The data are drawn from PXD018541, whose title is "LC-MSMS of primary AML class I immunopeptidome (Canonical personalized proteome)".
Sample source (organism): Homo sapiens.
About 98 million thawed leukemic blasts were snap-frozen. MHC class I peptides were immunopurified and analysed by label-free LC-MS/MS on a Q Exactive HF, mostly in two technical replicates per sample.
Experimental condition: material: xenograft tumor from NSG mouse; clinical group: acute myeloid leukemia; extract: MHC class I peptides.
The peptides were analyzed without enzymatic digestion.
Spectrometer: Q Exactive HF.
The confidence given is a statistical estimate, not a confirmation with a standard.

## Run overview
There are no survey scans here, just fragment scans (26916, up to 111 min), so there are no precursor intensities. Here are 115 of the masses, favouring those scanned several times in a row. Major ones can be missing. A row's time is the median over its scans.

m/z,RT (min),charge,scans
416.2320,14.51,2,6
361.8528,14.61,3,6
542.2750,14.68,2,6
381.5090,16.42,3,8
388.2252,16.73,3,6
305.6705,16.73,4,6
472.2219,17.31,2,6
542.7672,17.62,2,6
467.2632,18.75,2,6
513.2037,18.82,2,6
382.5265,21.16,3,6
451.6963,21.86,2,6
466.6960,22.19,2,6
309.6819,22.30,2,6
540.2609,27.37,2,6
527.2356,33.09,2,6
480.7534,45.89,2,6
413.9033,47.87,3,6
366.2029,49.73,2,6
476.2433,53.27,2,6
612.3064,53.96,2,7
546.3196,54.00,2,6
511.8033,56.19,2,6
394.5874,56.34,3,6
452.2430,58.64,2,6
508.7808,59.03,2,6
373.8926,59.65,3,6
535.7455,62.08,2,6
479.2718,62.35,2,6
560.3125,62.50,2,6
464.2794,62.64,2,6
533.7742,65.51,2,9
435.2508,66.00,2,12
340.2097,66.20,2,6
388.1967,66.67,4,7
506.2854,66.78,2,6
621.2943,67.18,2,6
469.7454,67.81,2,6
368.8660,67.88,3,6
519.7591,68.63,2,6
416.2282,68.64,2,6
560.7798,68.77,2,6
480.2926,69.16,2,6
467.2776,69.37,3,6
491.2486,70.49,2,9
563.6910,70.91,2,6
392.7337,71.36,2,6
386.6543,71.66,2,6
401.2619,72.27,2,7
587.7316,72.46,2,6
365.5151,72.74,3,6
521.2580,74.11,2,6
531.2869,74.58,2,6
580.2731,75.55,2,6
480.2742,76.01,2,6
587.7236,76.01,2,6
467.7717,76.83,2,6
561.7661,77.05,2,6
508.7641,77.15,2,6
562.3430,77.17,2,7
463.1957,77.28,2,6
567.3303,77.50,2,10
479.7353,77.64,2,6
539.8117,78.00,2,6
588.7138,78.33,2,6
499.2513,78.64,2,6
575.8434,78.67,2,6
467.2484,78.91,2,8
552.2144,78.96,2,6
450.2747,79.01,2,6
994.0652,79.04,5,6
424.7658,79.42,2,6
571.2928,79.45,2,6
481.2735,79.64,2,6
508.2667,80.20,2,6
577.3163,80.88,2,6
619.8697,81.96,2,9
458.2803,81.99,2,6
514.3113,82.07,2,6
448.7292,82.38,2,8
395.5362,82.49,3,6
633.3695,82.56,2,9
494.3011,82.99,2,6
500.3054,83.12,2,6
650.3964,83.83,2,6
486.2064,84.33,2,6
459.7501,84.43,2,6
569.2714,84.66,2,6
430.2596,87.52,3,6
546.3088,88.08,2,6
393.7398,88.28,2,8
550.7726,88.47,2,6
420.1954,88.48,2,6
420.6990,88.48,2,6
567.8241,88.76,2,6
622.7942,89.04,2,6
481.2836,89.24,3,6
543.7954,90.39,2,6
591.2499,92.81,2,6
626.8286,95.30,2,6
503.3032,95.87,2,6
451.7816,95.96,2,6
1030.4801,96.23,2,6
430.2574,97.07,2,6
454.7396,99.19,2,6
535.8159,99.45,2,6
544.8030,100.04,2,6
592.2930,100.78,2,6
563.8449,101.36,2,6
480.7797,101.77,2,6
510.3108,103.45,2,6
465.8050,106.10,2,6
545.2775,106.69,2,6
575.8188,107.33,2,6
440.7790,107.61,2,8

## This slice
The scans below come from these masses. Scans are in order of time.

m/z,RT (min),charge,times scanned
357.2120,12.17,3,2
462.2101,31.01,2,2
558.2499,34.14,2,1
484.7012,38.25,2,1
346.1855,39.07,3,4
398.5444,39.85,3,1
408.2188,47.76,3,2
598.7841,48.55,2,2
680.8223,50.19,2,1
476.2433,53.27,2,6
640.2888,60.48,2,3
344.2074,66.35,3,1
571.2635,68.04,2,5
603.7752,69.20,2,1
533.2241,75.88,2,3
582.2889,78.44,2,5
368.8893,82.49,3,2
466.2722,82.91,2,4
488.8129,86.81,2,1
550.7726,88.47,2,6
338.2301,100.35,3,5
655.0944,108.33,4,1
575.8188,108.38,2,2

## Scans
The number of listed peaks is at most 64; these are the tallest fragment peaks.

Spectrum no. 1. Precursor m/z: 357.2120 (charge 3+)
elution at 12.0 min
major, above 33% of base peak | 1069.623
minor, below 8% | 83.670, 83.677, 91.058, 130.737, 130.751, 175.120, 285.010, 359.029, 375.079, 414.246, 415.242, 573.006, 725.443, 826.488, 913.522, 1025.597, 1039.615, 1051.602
Call: SRTPPVTRR
Confidence in the match: high
Peaks accounted for:
m/z 175.120: y1
m/z 725.443: y6
m/z 826.488: y7
m/z 415.242: y3-NH3
m/z 1069.623: precursor

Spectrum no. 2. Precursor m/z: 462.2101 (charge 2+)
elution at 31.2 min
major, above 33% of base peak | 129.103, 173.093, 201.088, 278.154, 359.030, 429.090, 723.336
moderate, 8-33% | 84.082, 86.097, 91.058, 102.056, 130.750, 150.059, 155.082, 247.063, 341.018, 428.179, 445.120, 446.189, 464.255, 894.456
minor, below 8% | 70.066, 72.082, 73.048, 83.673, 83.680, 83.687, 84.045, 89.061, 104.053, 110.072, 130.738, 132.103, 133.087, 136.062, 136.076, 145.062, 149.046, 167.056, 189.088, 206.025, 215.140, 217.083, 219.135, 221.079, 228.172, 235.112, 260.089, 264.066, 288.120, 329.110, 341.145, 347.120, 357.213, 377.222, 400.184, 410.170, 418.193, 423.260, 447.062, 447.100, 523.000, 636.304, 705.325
Call: AESGDSVKM
Confidence in the match: very high
Peaks accounted for:
m/z 150.059: y1
m/z 278.154: y2
m/z 377.222: y3
m/z 464.255: y4
m/z 636.304: y6
m/z 723.336: y7
m/z 201.088: b2
m/z 288.120: b3
m/z 705.325: y7-H2O
m/z 173.093: a2
m/z 260.089: internal-SGD
m/z 347.120: internal-SGDS
m/z 72.082: immonium V
m/z 84.045: immonium E-H2O
m/z 84.082: immonium K-NH3
m/z 102.056: immonium E
m/z 104.053: immonium M

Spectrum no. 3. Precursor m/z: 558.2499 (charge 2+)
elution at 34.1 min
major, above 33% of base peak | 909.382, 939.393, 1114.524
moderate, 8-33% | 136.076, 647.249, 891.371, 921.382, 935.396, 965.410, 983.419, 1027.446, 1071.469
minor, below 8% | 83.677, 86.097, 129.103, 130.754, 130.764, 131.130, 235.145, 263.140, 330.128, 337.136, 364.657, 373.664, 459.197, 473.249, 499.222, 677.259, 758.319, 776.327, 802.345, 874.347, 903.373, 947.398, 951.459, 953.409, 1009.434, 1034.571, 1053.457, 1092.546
Call: unassigned

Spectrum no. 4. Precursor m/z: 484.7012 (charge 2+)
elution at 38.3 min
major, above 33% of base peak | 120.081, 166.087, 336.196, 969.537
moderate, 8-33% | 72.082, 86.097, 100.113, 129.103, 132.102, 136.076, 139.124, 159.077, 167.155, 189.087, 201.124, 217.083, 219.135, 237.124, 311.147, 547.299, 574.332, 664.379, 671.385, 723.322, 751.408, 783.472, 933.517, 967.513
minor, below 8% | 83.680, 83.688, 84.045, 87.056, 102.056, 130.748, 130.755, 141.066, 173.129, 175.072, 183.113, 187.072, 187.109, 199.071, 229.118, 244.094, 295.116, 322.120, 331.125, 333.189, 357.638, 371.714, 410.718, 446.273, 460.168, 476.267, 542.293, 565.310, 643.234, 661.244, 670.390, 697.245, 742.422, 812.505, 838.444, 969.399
Call: SENENSAAF
Confidence in the match: very high
Peaks accounted for:
m/z 166.087: y1
m/z 237.124: y2
m/z 217.083: b2
m/z 331.125: b3
m/z 460.168: b4
m/z 661.244: b6
m/z 199.071: b2-H2O
m/z 643.234: b6-H2O
m/z 189.087: a2
m/z 84.045: immonium E-H2O
m/z 87.056: immonium N
m/z 102.056: immonium E
m/z 120.081: immonium F
Further peaks fit a co-eluting peptide: GEIKHVSSL, charge 2, m/z 485.27; its peaks: y1 132.102, b2 187.072, y2 219.135, y5 542.293, b5 565.310, b6 664.379, y6 670.390, b7 751.408, y7 783.472, b8 838.444

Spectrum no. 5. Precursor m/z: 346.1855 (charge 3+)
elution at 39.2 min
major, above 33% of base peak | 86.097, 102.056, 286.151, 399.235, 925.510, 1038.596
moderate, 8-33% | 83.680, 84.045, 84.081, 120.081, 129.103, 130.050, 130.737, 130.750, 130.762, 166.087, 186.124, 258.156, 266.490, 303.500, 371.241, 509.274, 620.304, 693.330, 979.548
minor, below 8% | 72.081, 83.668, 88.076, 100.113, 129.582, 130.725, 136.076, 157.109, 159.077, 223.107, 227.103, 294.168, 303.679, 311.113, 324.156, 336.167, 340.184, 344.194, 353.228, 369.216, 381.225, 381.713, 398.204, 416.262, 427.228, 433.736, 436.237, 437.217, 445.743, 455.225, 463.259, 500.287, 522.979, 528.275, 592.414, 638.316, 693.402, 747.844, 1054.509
Call: RELEGKTGF
Confidence in the match: very high
Peaks accounted for:
m/z 166.087: y1
m/z 223.107: y2
m/z 324.156: y3
m/z 509.274: y5
m/z 638.316: y6
m/z 286.151: b2
m/z 399.235: b3
m/z 528.275: b4
m/z 436.237: b8 2+
m/z 620.304: y6-H2O
m/z 381.225: b3-H2O
m/z 427.228: b8-H2O 2+
m/z 258.156: a2
m/z 371.241: a3
m/z 500.287: a4
m/z 340.184: precursor-H2O 3+
m/z 344.194: internal-GKTG
m/z 84.045: immonium E-H2O
m/z 84.081: immonium K-NH3
m/z 86.097: immonium L/I
m/z 102.056: immonium E
m/z 120.081: immonium F

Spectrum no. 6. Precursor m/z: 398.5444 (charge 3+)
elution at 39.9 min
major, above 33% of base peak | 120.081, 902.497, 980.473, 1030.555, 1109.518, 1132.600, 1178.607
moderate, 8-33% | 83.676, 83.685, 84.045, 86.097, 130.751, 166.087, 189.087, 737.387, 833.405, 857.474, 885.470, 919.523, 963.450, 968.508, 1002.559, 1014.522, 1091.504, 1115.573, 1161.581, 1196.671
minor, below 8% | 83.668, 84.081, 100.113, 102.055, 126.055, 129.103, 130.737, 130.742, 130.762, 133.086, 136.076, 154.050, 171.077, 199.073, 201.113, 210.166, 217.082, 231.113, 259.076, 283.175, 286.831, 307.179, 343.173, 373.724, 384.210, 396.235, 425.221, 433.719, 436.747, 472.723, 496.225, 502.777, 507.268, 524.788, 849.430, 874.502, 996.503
Call: unidentified

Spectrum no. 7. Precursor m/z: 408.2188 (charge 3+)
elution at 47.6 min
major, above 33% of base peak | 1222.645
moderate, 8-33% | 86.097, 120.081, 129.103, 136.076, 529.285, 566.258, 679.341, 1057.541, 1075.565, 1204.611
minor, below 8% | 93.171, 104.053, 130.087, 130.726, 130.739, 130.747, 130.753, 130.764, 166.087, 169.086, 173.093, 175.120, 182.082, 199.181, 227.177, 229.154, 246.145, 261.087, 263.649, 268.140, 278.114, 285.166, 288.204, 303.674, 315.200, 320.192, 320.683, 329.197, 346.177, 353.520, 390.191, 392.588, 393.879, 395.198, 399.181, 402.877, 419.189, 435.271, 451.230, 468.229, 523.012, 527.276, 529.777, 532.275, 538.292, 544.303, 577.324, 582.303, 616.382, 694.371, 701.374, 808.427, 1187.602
Call: QRMKIDREF
Confidence in the match: very high
Peaks accounted for:
m/z 166.087: y1
m/z 451.230: y3
m/z 566.258: y4
m/z 679.341: y5
m/z 285.166: b2
m/z 544.303: b4
m/z 329.197: b5 2+
m/z 529.285: b8 2+
m/z 268.140: b2-NH3
m/z 399.181: b3-NH3
m/z 527.276: b4-NH3
m/z 263.649: b4-H2O 2+
m/z 320.192: b5-H2O 2+
m/z 320.683: b5-NH3 2+
m/z 1222.645: precursor
m/z 86.097: immonium L/I
m/z 104.053: immonium M
m/z 120.081: immonium F

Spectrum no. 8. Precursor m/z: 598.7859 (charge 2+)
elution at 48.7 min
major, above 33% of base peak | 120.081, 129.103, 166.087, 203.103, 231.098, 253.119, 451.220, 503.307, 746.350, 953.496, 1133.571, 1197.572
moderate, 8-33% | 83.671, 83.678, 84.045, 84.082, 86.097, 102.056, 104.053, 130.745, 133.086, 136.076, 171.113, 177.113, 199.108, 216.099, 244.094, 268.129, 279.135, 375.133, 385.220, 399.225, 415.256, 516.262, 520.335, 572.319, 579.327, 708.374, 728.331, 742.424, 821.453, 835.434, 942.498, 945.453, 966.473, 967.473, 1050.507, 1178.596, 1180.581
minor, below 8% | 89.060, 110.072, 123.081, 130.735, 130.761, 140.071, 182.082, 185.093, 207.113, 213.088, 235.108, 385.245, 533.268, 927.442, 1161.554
Call: TEMKQGAPTSF
Confidence in the match: very high
Peaks accounted for:
m/z 166.087: y1
m/z 253.119: y2
m/z 451.220: y4
m/z 835.434: y8
m/z 966.473: y9
m/z 231.098: b2
m/z 746.350: b7
m/z 235.108: y2-H2O
m/z 213.088: b2-H2O
m/z 203.103: a2
m/z 385.220: internal-KQGA
m/z 84.045: immonium E-H2O
m/z 84.082: immonium K-NH3
m/z 102.056: immonium E
m/z 104.053: immonium M
m/z 120.081: immonium F
Further peaks fit a co-eluting peptide: NEMIEKREF, charge 2, m/z 598.29; its peaks: b2 244.094, b3 375.133, y4 579.327, y5 708.374, y6 821.453

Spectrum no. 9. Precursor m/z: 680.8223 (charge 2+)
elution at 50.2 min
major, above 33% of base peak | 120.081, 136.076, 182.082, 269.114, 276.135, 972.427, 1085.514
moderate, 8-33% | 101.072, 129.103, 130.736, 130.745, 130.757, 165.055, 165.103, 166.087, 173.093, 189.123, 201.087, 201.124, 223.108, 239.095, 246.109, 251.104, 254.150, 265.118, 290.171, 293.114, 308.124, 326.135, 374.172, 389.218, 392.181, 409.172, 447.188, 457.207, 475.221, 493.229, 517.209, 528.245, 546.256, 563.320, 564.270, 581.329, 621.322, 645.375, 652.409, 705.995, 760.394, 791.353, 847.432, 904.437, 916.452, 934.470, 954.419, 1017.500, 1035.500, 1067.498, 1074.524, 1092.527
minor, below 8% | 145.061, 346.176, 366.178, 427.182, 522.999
Call: FQIKQDSSTGSY
Confidence in the match: very high
Peaks accounted for:
m/z 182.082: y1
m/z 269.114: y2
m/z 326.135: y3
m/z 427.182: y4
m/z 972.427: y9
m/z 1085.514: y10
m/z 276.135: b2
m/z 389.218: b3
m/z 645.375: b5
m/z 760.394: b6
m/z 847.432: b7
m/z 934.470: b8
m/z 1035.500: b9
m/z 1092.527: b10
m/z 251.104: y2-H2O
m/z 308.124: y3-H2O
m/z 409.172: y4-H2O
m/z 954.419: y9-H2O
m/z 1067.498: y10-H2O
m/z 916.452: b8-H2O
m/z 1017.500: b9-H2O
m/z 1074.524: b10-H2O
m/z 145.061: internal-GS
m/z 246.109: internal-STG
m/z 101.072: immonium Q
m/z 120.081: immonium F
m/z 136.076: immonium Y

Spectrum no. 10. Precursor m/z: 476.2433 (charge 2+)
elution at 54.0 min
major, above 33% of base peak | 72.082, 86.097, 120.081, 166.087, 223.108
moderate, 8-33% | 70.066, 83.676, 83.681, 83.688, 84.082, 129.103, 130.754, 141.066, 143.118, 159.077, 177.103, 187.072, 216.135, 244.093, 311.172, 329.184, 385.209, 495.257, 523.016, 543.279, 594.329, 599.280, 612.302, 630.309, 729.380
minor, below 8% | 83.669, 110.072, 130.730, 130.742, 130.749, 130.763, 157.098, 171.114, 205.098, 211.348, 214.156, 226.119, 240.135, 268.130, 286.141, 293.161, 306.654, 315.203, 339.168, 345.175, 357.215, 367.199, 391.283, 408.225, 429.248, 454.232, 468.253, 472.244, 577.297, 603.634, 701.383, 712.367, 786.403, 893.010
Call: KESPTSVGF
Confidence in the match: very high
Peaks accounted for:
m/z 166.087: y1
m/z 223.108: y2
m/z 345.175: b3
m/z 543.279: b5
m/z 630.309: b6
m/z 729.380: b7
m/z 786.403: b8
m/z 205.098: y2-H2O
m/z 240.135: b2-H2O
m/z 612.302: b6-H2O
m/z 306.654: b6-H2O 2+
m/z 701.383: a7
m/z 129.103: internal-VG-CO
m/z 157.098: internal-VG
m/z 268.130: internal-SPT-H2O
m/z 286.141: internal-SPT
m/z 385.209: internal-PTSV
m/z 70.066: immonium P
m/z 72.082: immonium V
m/z 84.082: immonium K-NH3
m/z 120.081: immonium F

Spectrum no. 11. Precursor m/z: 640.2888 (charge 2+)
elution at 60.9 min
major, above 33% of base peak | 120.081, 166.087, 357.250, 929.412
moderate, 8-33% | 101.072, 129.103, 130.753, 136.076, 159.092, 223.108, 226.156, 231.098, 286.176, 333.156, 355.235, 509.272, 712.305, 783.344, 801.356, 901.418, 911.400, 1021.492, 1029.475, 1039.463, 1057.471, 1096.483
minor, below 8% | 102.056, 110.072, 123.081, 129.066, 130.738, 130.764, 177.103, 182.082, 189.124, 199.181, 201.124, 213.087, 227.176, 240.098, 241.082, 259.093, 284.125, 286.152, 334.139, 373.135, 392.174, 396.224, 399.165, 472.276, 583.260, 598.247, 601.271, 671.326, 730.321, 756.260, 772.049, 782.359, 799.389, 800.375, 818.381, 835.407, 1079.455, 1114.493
Call: EEWREAQQGF
Confidence in the match: very high
Peaks accounted for:
m/z 166.087: y1
m/z 223.108: y2
m/z 835.407: y7
m/z 1021.492: y8
m/z 259.093: b2
m/z 601.271: b4
m/z 730.321: b5
m/z 801.356: b6
m/z 929.412: b7
m/z 1057.471: b8
m/z 1114.493: b9
m/z 333.156: y3-H2O
m/z 334.139: y3-NH3
m/z 818.381: y7-NH3
m/z 241.082: b2-H2O
m/z 583.260: b4-H2O
m/z 712.305: b5-H2O
m/z 783.344: b6-H2O
m/z 392.174: b6-H2O 2+
m/z 911.400: b7-H2O
m/z 1039.463: b8-H2O
m/z 1096.483: b9-H2O
m/z 102.056: a1
m/z 231.098: a2
m/z 901.418: a7
m/z 1029.475: a8
m/z 286.152: internal-RE
m/z 101.072: immonium Q
m/z 120.081: immonium F
m/z 159.092: immonium W

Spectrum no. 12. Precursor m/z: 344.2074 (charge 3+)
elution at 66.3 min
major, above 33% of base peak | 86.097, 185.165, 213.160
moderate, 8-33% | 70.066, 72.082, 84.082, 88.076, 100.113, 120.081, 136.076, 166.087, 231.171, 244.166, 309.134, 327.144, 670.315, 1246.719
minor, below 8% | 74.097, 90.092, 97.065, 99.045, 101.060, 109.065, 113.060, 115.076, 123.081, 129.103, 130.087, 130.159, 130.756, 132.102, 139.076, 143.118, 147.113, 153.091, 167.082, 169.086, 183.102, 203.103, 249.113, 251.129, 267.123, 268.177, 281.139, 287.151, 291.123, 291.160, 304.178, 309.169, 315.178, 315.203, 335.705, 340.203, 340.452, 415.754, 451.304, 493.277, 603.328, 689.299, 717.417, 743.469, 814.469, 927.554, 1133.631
Call: FRIEGLAPK
Confidence in the match: very high
Peaks accounted for:
m/z 147.113: y1
m/z 244.166: y2
m/z 315.203: y3
m/z 304.178: b2
m/z 603.328: b5
m/z 129.103: y1-H2O
m/z 130.087: y1-NH3
m/z 287.151: b2-NH3
m/z 70.066: immonium P
m/z 84.082: immonium K-NH3
m/z 86.097: immonium L/I
m/z 120.081: immonium F

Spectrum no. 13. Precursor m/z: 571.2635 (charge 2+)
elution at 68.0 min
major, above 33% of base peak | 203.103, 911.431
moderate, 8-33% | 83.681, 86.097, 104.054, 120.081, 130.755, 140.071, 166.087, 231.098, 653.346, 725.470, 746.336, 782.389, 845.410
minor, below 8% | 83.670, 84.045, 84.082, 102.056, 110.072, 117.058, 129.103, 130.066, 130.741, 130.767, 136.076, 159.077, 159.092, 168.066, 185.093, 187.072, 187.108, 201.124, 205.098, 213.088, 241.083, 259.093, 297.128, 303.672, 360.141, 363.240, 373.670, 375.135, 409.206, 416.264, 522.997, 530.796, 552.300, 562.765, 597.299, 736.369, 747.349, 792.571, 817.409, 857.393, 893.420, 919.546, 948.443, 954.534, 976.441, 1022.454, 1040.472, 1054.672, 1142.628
Call: TEEETRVMF
Confidence in the match: very high
Peaks accounted for:
m/z 166.087: y1
m/z 297.128: y2
m/z 552.300: y4
m/z 653.346: y5
m/z 782.389: y6
m/z 911.431: y7
m/z 1040.472: y8
m/z 231.098: b2
m/z 360.141: b3
m/z 746.336: b6
m/z 373.670: b6 2+
m/z 845.410: b7
m/z 976.441: b8
m/z 893.420: y7-H2O
m/z 213.088: b2-H2O
m/z 203.103: a2
m/z 817.409: a7
m/z 948.443: a8
m/z 241.083: internal-EE-H2O
m/z 259.093: internal-EE
m/z 84.045: immonium E-H2O
m/z 102.056: immonium E
m/z 104.054: immonium M
m/z 120.081: immonium F

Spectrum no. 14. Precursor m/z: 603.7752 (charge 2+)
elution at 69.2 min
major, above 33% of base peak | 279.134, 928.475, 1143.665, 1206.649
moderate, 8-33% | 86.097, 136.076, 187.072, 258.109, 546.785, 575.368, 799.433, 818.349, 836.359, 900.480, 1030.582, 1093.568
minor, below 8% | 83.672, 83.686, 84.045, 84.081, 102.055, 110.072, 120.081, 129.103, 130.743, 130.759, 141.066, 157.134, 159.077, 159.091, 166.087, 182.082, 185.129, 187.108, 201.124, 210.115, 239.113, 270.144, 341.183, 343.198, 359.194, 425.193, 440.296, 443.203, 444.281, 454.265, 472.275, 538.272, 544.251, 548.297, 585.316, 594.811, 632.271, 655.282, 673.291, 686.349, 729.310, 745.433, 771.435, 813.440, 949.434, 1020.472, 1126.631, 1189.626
Call: GEAIYETHTW
Confidence in the match: very high
Peaks accounted for:
m/z 443.203: y3
m/z 544.251: y4
m/z 673.291: y5
m/z 836.359: y6
m/z 949.434: y7
m/z 1020.472: y8
m/z 187.072: b2
m/z 258.109: b3
m/z 425.193: y3-H2O
m/z 655.282: y5-H2O
m/z 818.349: y6-H2O
m/z 159.077: a2
m/z 84.045: immonium E-H2O
m/z 86.097: immonium L/I
m/z 102.055: immonium E
m/z 110.072: immonium H
m/z 136.076: immonium Y
m/z 159.091: immonium W

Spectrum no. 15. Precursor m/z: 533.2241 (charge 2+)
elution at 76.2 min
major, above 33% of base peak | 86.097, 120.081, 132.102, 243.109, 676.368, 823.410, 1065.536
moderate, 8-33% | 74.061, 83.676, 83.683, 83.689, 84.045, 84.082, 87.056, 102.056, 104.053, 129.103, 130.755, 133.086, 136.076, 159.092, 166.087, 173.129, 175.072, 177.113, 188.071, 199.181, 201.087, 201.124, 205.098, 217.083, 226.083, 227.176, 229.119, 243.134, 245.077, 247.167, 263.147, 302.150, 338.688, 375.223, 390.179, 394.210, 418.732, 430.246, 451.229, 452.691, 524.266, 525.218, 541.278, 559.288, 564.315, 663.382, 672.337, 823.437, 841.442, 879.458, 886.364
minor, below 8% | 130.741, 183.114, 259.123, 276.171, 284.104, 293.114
Call: DELDSNMEL
Confidence in the match: high
Peaks accounted for:
m/z 132.102: y1
m/z 245.077: b2
m/z 243.134: y2-H2O
m/z 217.083: a2
m/z 84.045: immonium E-H2O
m/z 86.097: immonium L/I
m/z 87.056: immonium N
m/z 102.056: immonium E
m/z 104.053: immonium M
Further peaks fit a co-eluting peptide: NQFPGFKEV, charge 2, m/z 533.27; its peaks: b2 243.109, y3 375.223, b3 390.179, y6 676.368, y7 823.437

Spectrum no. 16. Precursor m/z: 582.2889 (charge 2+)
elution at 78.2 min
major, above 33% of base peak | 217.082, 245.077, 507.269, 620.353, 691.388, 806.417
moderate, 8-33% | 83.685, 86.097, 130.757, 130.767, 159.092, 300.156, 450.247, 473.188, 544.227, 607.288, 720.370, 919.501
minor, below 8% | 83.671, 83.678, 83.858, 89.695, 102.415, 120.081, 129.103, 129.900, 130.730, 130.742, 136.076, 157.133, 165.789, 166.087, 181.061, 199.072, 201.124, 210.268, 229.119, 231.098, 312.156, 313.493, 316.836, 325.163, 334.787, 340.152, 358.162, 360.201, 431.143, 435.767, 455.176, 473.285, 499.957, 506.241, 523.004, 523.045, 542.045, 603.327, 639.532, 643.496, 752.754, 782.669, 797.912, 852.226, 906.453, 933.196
Call: DEIDAIGGARF
Confidence in the match: very high
Peaks accounted for:
m/z 166.087: y1
m/z 450.247: y4
m/z 507.269: y5
m/z 620.353: y6
m/z 691.388: y7
m/z 806.417: y8
m/z 919.501: y9
m/z 245.077: b2
m/z 358.162: b3
m/z 473.188: b4
m/z 544.227: b5
m/z 603.327: y6-NH3
m/z 340.152: b3-H2O
m/z 455.176: b4-H2O
m/z 217.082: a2
m/z 201.124: internal-ID-CO
m/z 229.119: internal-ID
m/z 300.156: internal-IDA
m/z 86.097: immonium L/I
m/z 120.081: immonium F

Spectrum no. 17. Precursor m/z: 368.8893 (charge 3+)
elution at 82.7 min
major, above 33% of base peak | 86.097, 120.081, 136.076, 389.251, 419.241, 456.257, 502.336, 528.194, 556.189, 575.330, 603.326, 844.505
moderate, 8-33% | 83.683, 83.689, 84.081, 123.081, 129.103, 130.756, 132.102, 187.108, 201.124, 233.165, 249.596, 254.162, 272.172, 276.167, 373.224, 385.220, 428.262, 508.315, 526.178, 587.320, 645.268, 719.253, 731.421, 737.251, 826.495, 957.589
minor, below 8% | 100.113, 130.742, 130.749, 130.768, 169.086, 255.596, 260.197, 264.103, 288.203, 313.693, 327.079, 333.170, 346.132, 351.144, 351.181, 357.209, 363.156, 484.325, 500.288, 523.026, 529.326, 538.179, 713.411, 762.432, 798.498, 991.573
Call: IRDAFLTRL
Confidence in the match: very high
Peaks accounted for:
m/z 132.102: y1
m/z 288.203: y2
m/z 389.251: y3
m/z 502.336: y4
m/z 991.573: y8
m/z 385.220: b3
m/z 456.257: b4
m/z 603.326: b5
m/z 484.325: y4-H2O
m/z 428.262: a4
m/z 575.330: a5
m/z 86.097: immonium L/I
m/z 120.081: immonium F

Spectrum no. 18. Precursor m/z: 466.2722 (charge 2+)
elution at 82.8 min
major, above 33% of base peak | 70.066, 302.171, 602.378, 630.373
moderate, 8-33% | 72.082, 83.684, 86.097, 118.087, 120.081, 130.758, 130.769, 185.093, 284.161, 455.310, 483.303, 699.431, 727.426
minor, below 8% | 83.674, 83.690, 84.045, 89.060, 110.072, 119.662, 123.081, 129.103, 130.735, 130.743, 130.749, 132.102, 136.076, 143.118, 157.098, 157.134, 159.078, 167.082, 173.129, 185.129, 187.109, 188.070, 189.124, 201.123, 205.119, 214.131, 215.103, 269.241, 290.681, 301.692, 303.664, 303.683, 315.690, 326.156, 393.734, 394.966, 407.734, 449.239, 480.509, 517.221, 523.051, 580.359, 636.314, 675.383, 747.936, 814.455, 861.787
Call: GRIGVFPSV
Confidence in the match: very high
Peaks accounted for:
m/z 118.087: y1
m/z 205.119: y2
m/z 302.171: y3
m/z 449.239: y4
m/z 214.131: b2
m/z 483.303: b5
m/z 630.373: b6
m/z 315.690: b6 2+
m/z 727.426: b7
m/z 814.455: b8
m/z 407.734: b8 2+
m/z 187.109: y2-H2O
m/z 284.161: y3-H2O
m/z 455.310: a5
m/z 602.378: a6
m/z 699.431: a7
m/z 129.103: internal-GV-CO
m/z 157.098: internal-GV
m/z 167.082: internal-PS-H2O
m/z 185.093: internal-PS
m/z 70.066: immonium P
m/z 72.082: immonium V
m/z 86.097: immonium L/I
m/z 120.081: immonium F

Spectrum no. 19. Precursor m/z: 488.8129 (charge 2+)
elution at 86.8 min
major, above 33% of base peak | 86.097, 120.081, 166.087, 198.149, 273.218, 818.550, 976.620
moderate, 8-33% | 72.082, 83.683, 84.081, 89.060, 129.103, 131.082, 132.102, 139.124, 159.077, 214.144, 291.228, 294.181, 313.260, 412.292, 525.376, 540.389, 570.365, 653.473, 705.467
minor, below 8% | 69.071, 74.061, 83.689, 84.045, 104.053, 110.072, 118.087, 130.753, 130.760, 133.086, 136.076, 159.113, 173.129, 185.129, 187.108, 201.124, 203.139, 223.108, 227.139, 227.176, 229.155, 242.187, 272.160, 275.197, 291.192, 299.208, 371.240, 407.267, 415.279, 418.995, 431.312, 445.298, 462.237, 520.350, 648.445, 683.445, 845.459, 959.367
Call: SAIGKILKF
Confidence in the match: very high
Peaks accounted for:
m/z 166.087: y1
m/z 294.181: y2
m/z 407.267: y3
m/z 520.350: y4
m/z 648.445: y5
m/z 705.467: y6
m/z 818.550: y7
m/z 445.298: y8 2+
m/z 159.077: b2
m/z 272.160: b3
m/z 570.365: b6
m/z 683.445: b7
m/z 131.082: a2
m/z 976.620: precursor
m/z 299.208: internal-IGK
m/z 412.292: internal-IGKI
m/z 84.081: immonium K-NH3
m/z 86.097: immonium L/I
m/z 120.081: immonium F

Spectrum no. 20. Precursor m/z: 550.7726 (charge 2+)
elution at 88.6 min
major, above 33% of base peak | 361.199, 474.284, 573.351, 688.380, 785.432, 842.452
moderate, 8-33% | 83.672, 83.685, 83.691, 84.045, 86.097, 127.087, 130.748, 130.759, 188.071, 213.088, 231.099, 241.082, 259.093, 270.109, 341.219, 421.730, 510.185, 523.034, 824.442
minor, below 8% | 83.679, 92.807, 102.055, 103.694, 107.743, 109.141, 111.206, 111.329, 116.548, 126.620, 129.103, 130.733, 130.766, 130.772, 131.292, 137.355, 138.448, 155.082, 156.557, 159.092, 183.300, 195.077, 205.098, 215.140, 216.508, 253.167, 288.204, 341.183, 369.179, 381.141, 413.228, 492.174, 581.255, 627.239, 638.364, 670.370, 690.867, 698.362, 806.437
Call: EEGPDVLRW
Confidence in the match: very high
Peaks accounted for:
m/z 205.098: y1
m/z 361.199: y2
m/z 474.284: y3
m/z 573.351: y4
m/z 688.380: y5
m/z 785.432: y6
m/z 842.452: y7
m/z 421.730: y7 2+
m/z 259.093: b2
m/z 670.370: y5-H2O
m/z 824.442: y7-H2O
m/z 241.082: b2-H2O
m/z 510.185: b5-H2O
m/z 102.055: a1
m/z 231.099: a2
m/z 127.087: internal-GP-CO
m/z 155.082: internal-GP
m/z 213.088: internal-PD
m/z 270.109: internal-GPD
m/z 369.179: internal-GPDV
m/z 84.045: immonium E-H2O
m/z 86.097: immonium L/I
m/z 159.092: immonium W

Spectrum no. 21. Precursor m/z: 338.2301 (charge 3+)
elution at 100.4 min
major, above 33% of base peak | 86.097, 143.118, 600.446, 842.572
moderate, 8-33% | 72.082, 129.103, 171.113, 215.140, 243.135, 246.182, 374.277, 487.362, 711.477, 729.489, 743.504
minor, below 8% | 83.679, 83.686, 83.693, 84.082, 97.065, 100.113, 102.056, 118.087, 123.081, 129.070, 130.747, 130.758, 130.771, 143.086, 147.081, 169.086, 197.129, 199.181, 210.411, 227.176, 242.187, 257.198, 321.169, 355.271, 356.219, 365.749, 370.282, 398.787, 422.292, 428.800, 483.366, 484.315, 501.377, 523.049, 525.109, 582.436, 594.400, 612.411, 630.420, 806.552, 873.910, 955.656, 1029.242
Call: GLIEILKKV
Confidence in the match: very high
Peaks accounted for:
m/z 118.087: y1
m/z 246.182: y2
m/z 374.277: y3
m/z 487.362: y4
m/z 600.446: y5
m/z 729.489: y6
m/z 842.572: y7
m/z 955.656: y8
m/z 171.113: b2
m/z 711.477: y6-H2O
m/z 143.118: a2
m/z 199.181: internal-LI-CO
m/z 215.140: internal-IE-CO
m/z 227.176: internal-LI
m/z 242.187: internal-LK
m/z 243.135: internal-IE
m/z 257.198: internal-KK
m/z 355.271: internal-ILK
m/z 356.219: internal-LIE
m/z 370.282: internal-LKK
m/z 483.366: internal-ILKK
m/z 484.315: internal-EILK
m/z 72.082: immonium V
m/z 84.082: immonium K-NH3
m/z 86.097: immonium L/I
m/z 102.056: immonium E

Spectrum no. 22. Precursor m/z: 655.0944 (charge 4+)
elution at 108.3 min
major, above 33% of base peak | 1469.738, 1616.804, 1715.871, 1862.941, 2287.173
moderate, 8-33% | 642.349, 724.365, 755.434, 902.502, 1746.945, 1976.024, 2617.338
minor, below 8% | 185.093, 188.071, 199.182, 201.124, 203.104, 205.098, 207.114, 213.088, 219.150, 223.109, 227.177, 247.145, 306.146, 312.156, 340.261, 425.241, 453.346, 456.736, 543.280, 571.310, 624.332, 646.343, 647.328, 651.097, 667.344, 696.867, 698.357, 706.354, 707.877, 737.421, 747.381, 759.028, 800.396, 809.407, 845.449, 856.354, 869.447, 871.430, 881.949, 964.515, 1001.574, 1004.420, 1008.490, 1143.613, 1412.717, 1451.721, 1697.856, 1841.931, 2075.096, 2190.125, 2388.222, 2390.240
Call: KTTPDVIFVFGFRTHFGGGKTTGF
Confidence in the match: very high
Peaks accounted for:
m/z 223.109: y2
m/z 667.344: y7
m/z 724.365: y8
m/z 871.430: y9
m/z 1008.490: y10
m/z 1412.717: y13
m/z 1469.738: y14
m/z 1616.804: y15
m/z 1715.871: y16
m/z 1862.941: y17
m/z 1976.024: y18
m/z 2075.096: y19
m/z 2190.125: y20
m/z 2287.173: y21
m/z 2388.222: y22
m/z 543.280: b5
m/z 642.349: b6
m/z 755.434: b7
m/z 902.502: b8
m/z 1001.574: b9
m/z 1746.945: b15
m/z 205.098: y2-H2O
m/z 306.146: y3-H2O
m/z 706.354: y8-H2O
m/z 1451.721: y14-H2O
m/z 800.396: y15-NH3 2+
m/z 1697.856: y16-H2O
m/z 624.332: b6-H2O
m/z 737.421: b7-H2O
m/z 185.093: internal-PD-CO
m/z 203.104: internal-TT
m/z 213.088: internal-PD
m/z 219.150: internal-FV-CO
m/z 247.145: internal-FV
m/z 312.156: internal-PDV
m/z 425.241: internal-PDVI

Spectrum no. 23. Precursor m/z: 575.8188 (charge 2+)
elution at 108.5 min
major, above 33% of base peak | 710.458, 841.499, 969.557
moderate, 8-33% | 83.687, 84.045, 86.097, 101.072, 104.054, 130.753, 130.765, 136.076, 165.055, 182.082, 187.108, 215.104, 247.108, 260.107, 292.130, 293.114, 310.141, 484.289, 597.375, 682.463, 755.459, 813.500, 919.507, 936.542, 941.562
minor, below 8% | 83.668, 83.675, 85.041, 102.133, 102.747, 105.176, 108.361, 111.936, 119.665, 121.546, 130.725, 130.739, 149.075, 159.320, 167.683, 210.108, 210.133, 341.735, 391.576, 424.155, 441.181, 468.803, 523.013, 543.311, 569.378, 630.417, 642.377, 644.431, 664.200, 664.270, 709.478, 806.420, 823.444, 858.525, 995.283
Call: DVIRLIMQY
Confidence in the match: very high
Peaks accounted for:
m/z 182.082: y1
m/z 310.141: y2
m/z 441.181: y3
m/z 823.444: y6
m/z 936.542: y7
m/z 215.104: b2
m/z 484.289: b4
m/z 597.375: b5
m/z 710.458: b6
m/z 841.499: b7
m/z 969.557: b8
m/z 292.130: y2-H2O
m/z 293.114: y2-NH3
m/z 424.155: y3-NH3
m/z 806.420: y6-NH3
m/z 919.507: y7-NH3
m/z 187.108: a2
m/z 569.378: a5
m/z 682.463: a6
m/z 813.500: a7
m/z 941.562: a8
m/z 260.107: internal-MQ
m/z 84.045: immonium Q-NH3
m/z 86.097: immonium L/I
m/z 101.072: immonium Q
m/z 104.054: immonium M
m/z 136.076: immonium Y

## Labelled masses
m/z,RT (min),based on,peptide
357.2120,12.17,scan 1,SRTPPVTRR
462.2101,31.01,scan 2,AESGDSVKM
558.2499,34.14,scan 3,unknown
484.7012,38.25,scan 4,SENENSAAF
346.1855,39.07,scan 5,RELEGKTGF
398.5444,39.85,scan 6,unknown
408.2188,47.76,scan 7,QRMKIDREF
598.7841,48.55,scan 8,TEMKQGAPTSF
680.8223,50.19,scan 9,FQIKQDSSTGSY
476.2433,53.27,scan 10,KESPTSVGF
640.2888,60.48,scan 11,EEWREAQQGF
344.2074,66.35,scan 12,FRIEGLAPK
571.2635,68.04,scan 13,TEEETRVMF
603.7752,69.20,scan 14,GEAIYETHTW
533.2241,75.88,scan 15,DELDSNMEL
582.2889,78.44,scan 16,DEIDAIGGARF
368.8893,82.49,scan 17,IRDAFLTRL
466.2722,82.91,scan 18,GRIGVFPSV
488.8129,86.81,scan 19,SAIGKILKF
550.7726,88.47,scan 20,EEGPDVLRW
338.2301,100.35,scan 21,GLIEILKKV
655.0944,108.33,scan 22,KTTPDVIFVFGFRTHFGGGKTTGF
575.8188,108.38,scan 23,DVIRLIMQY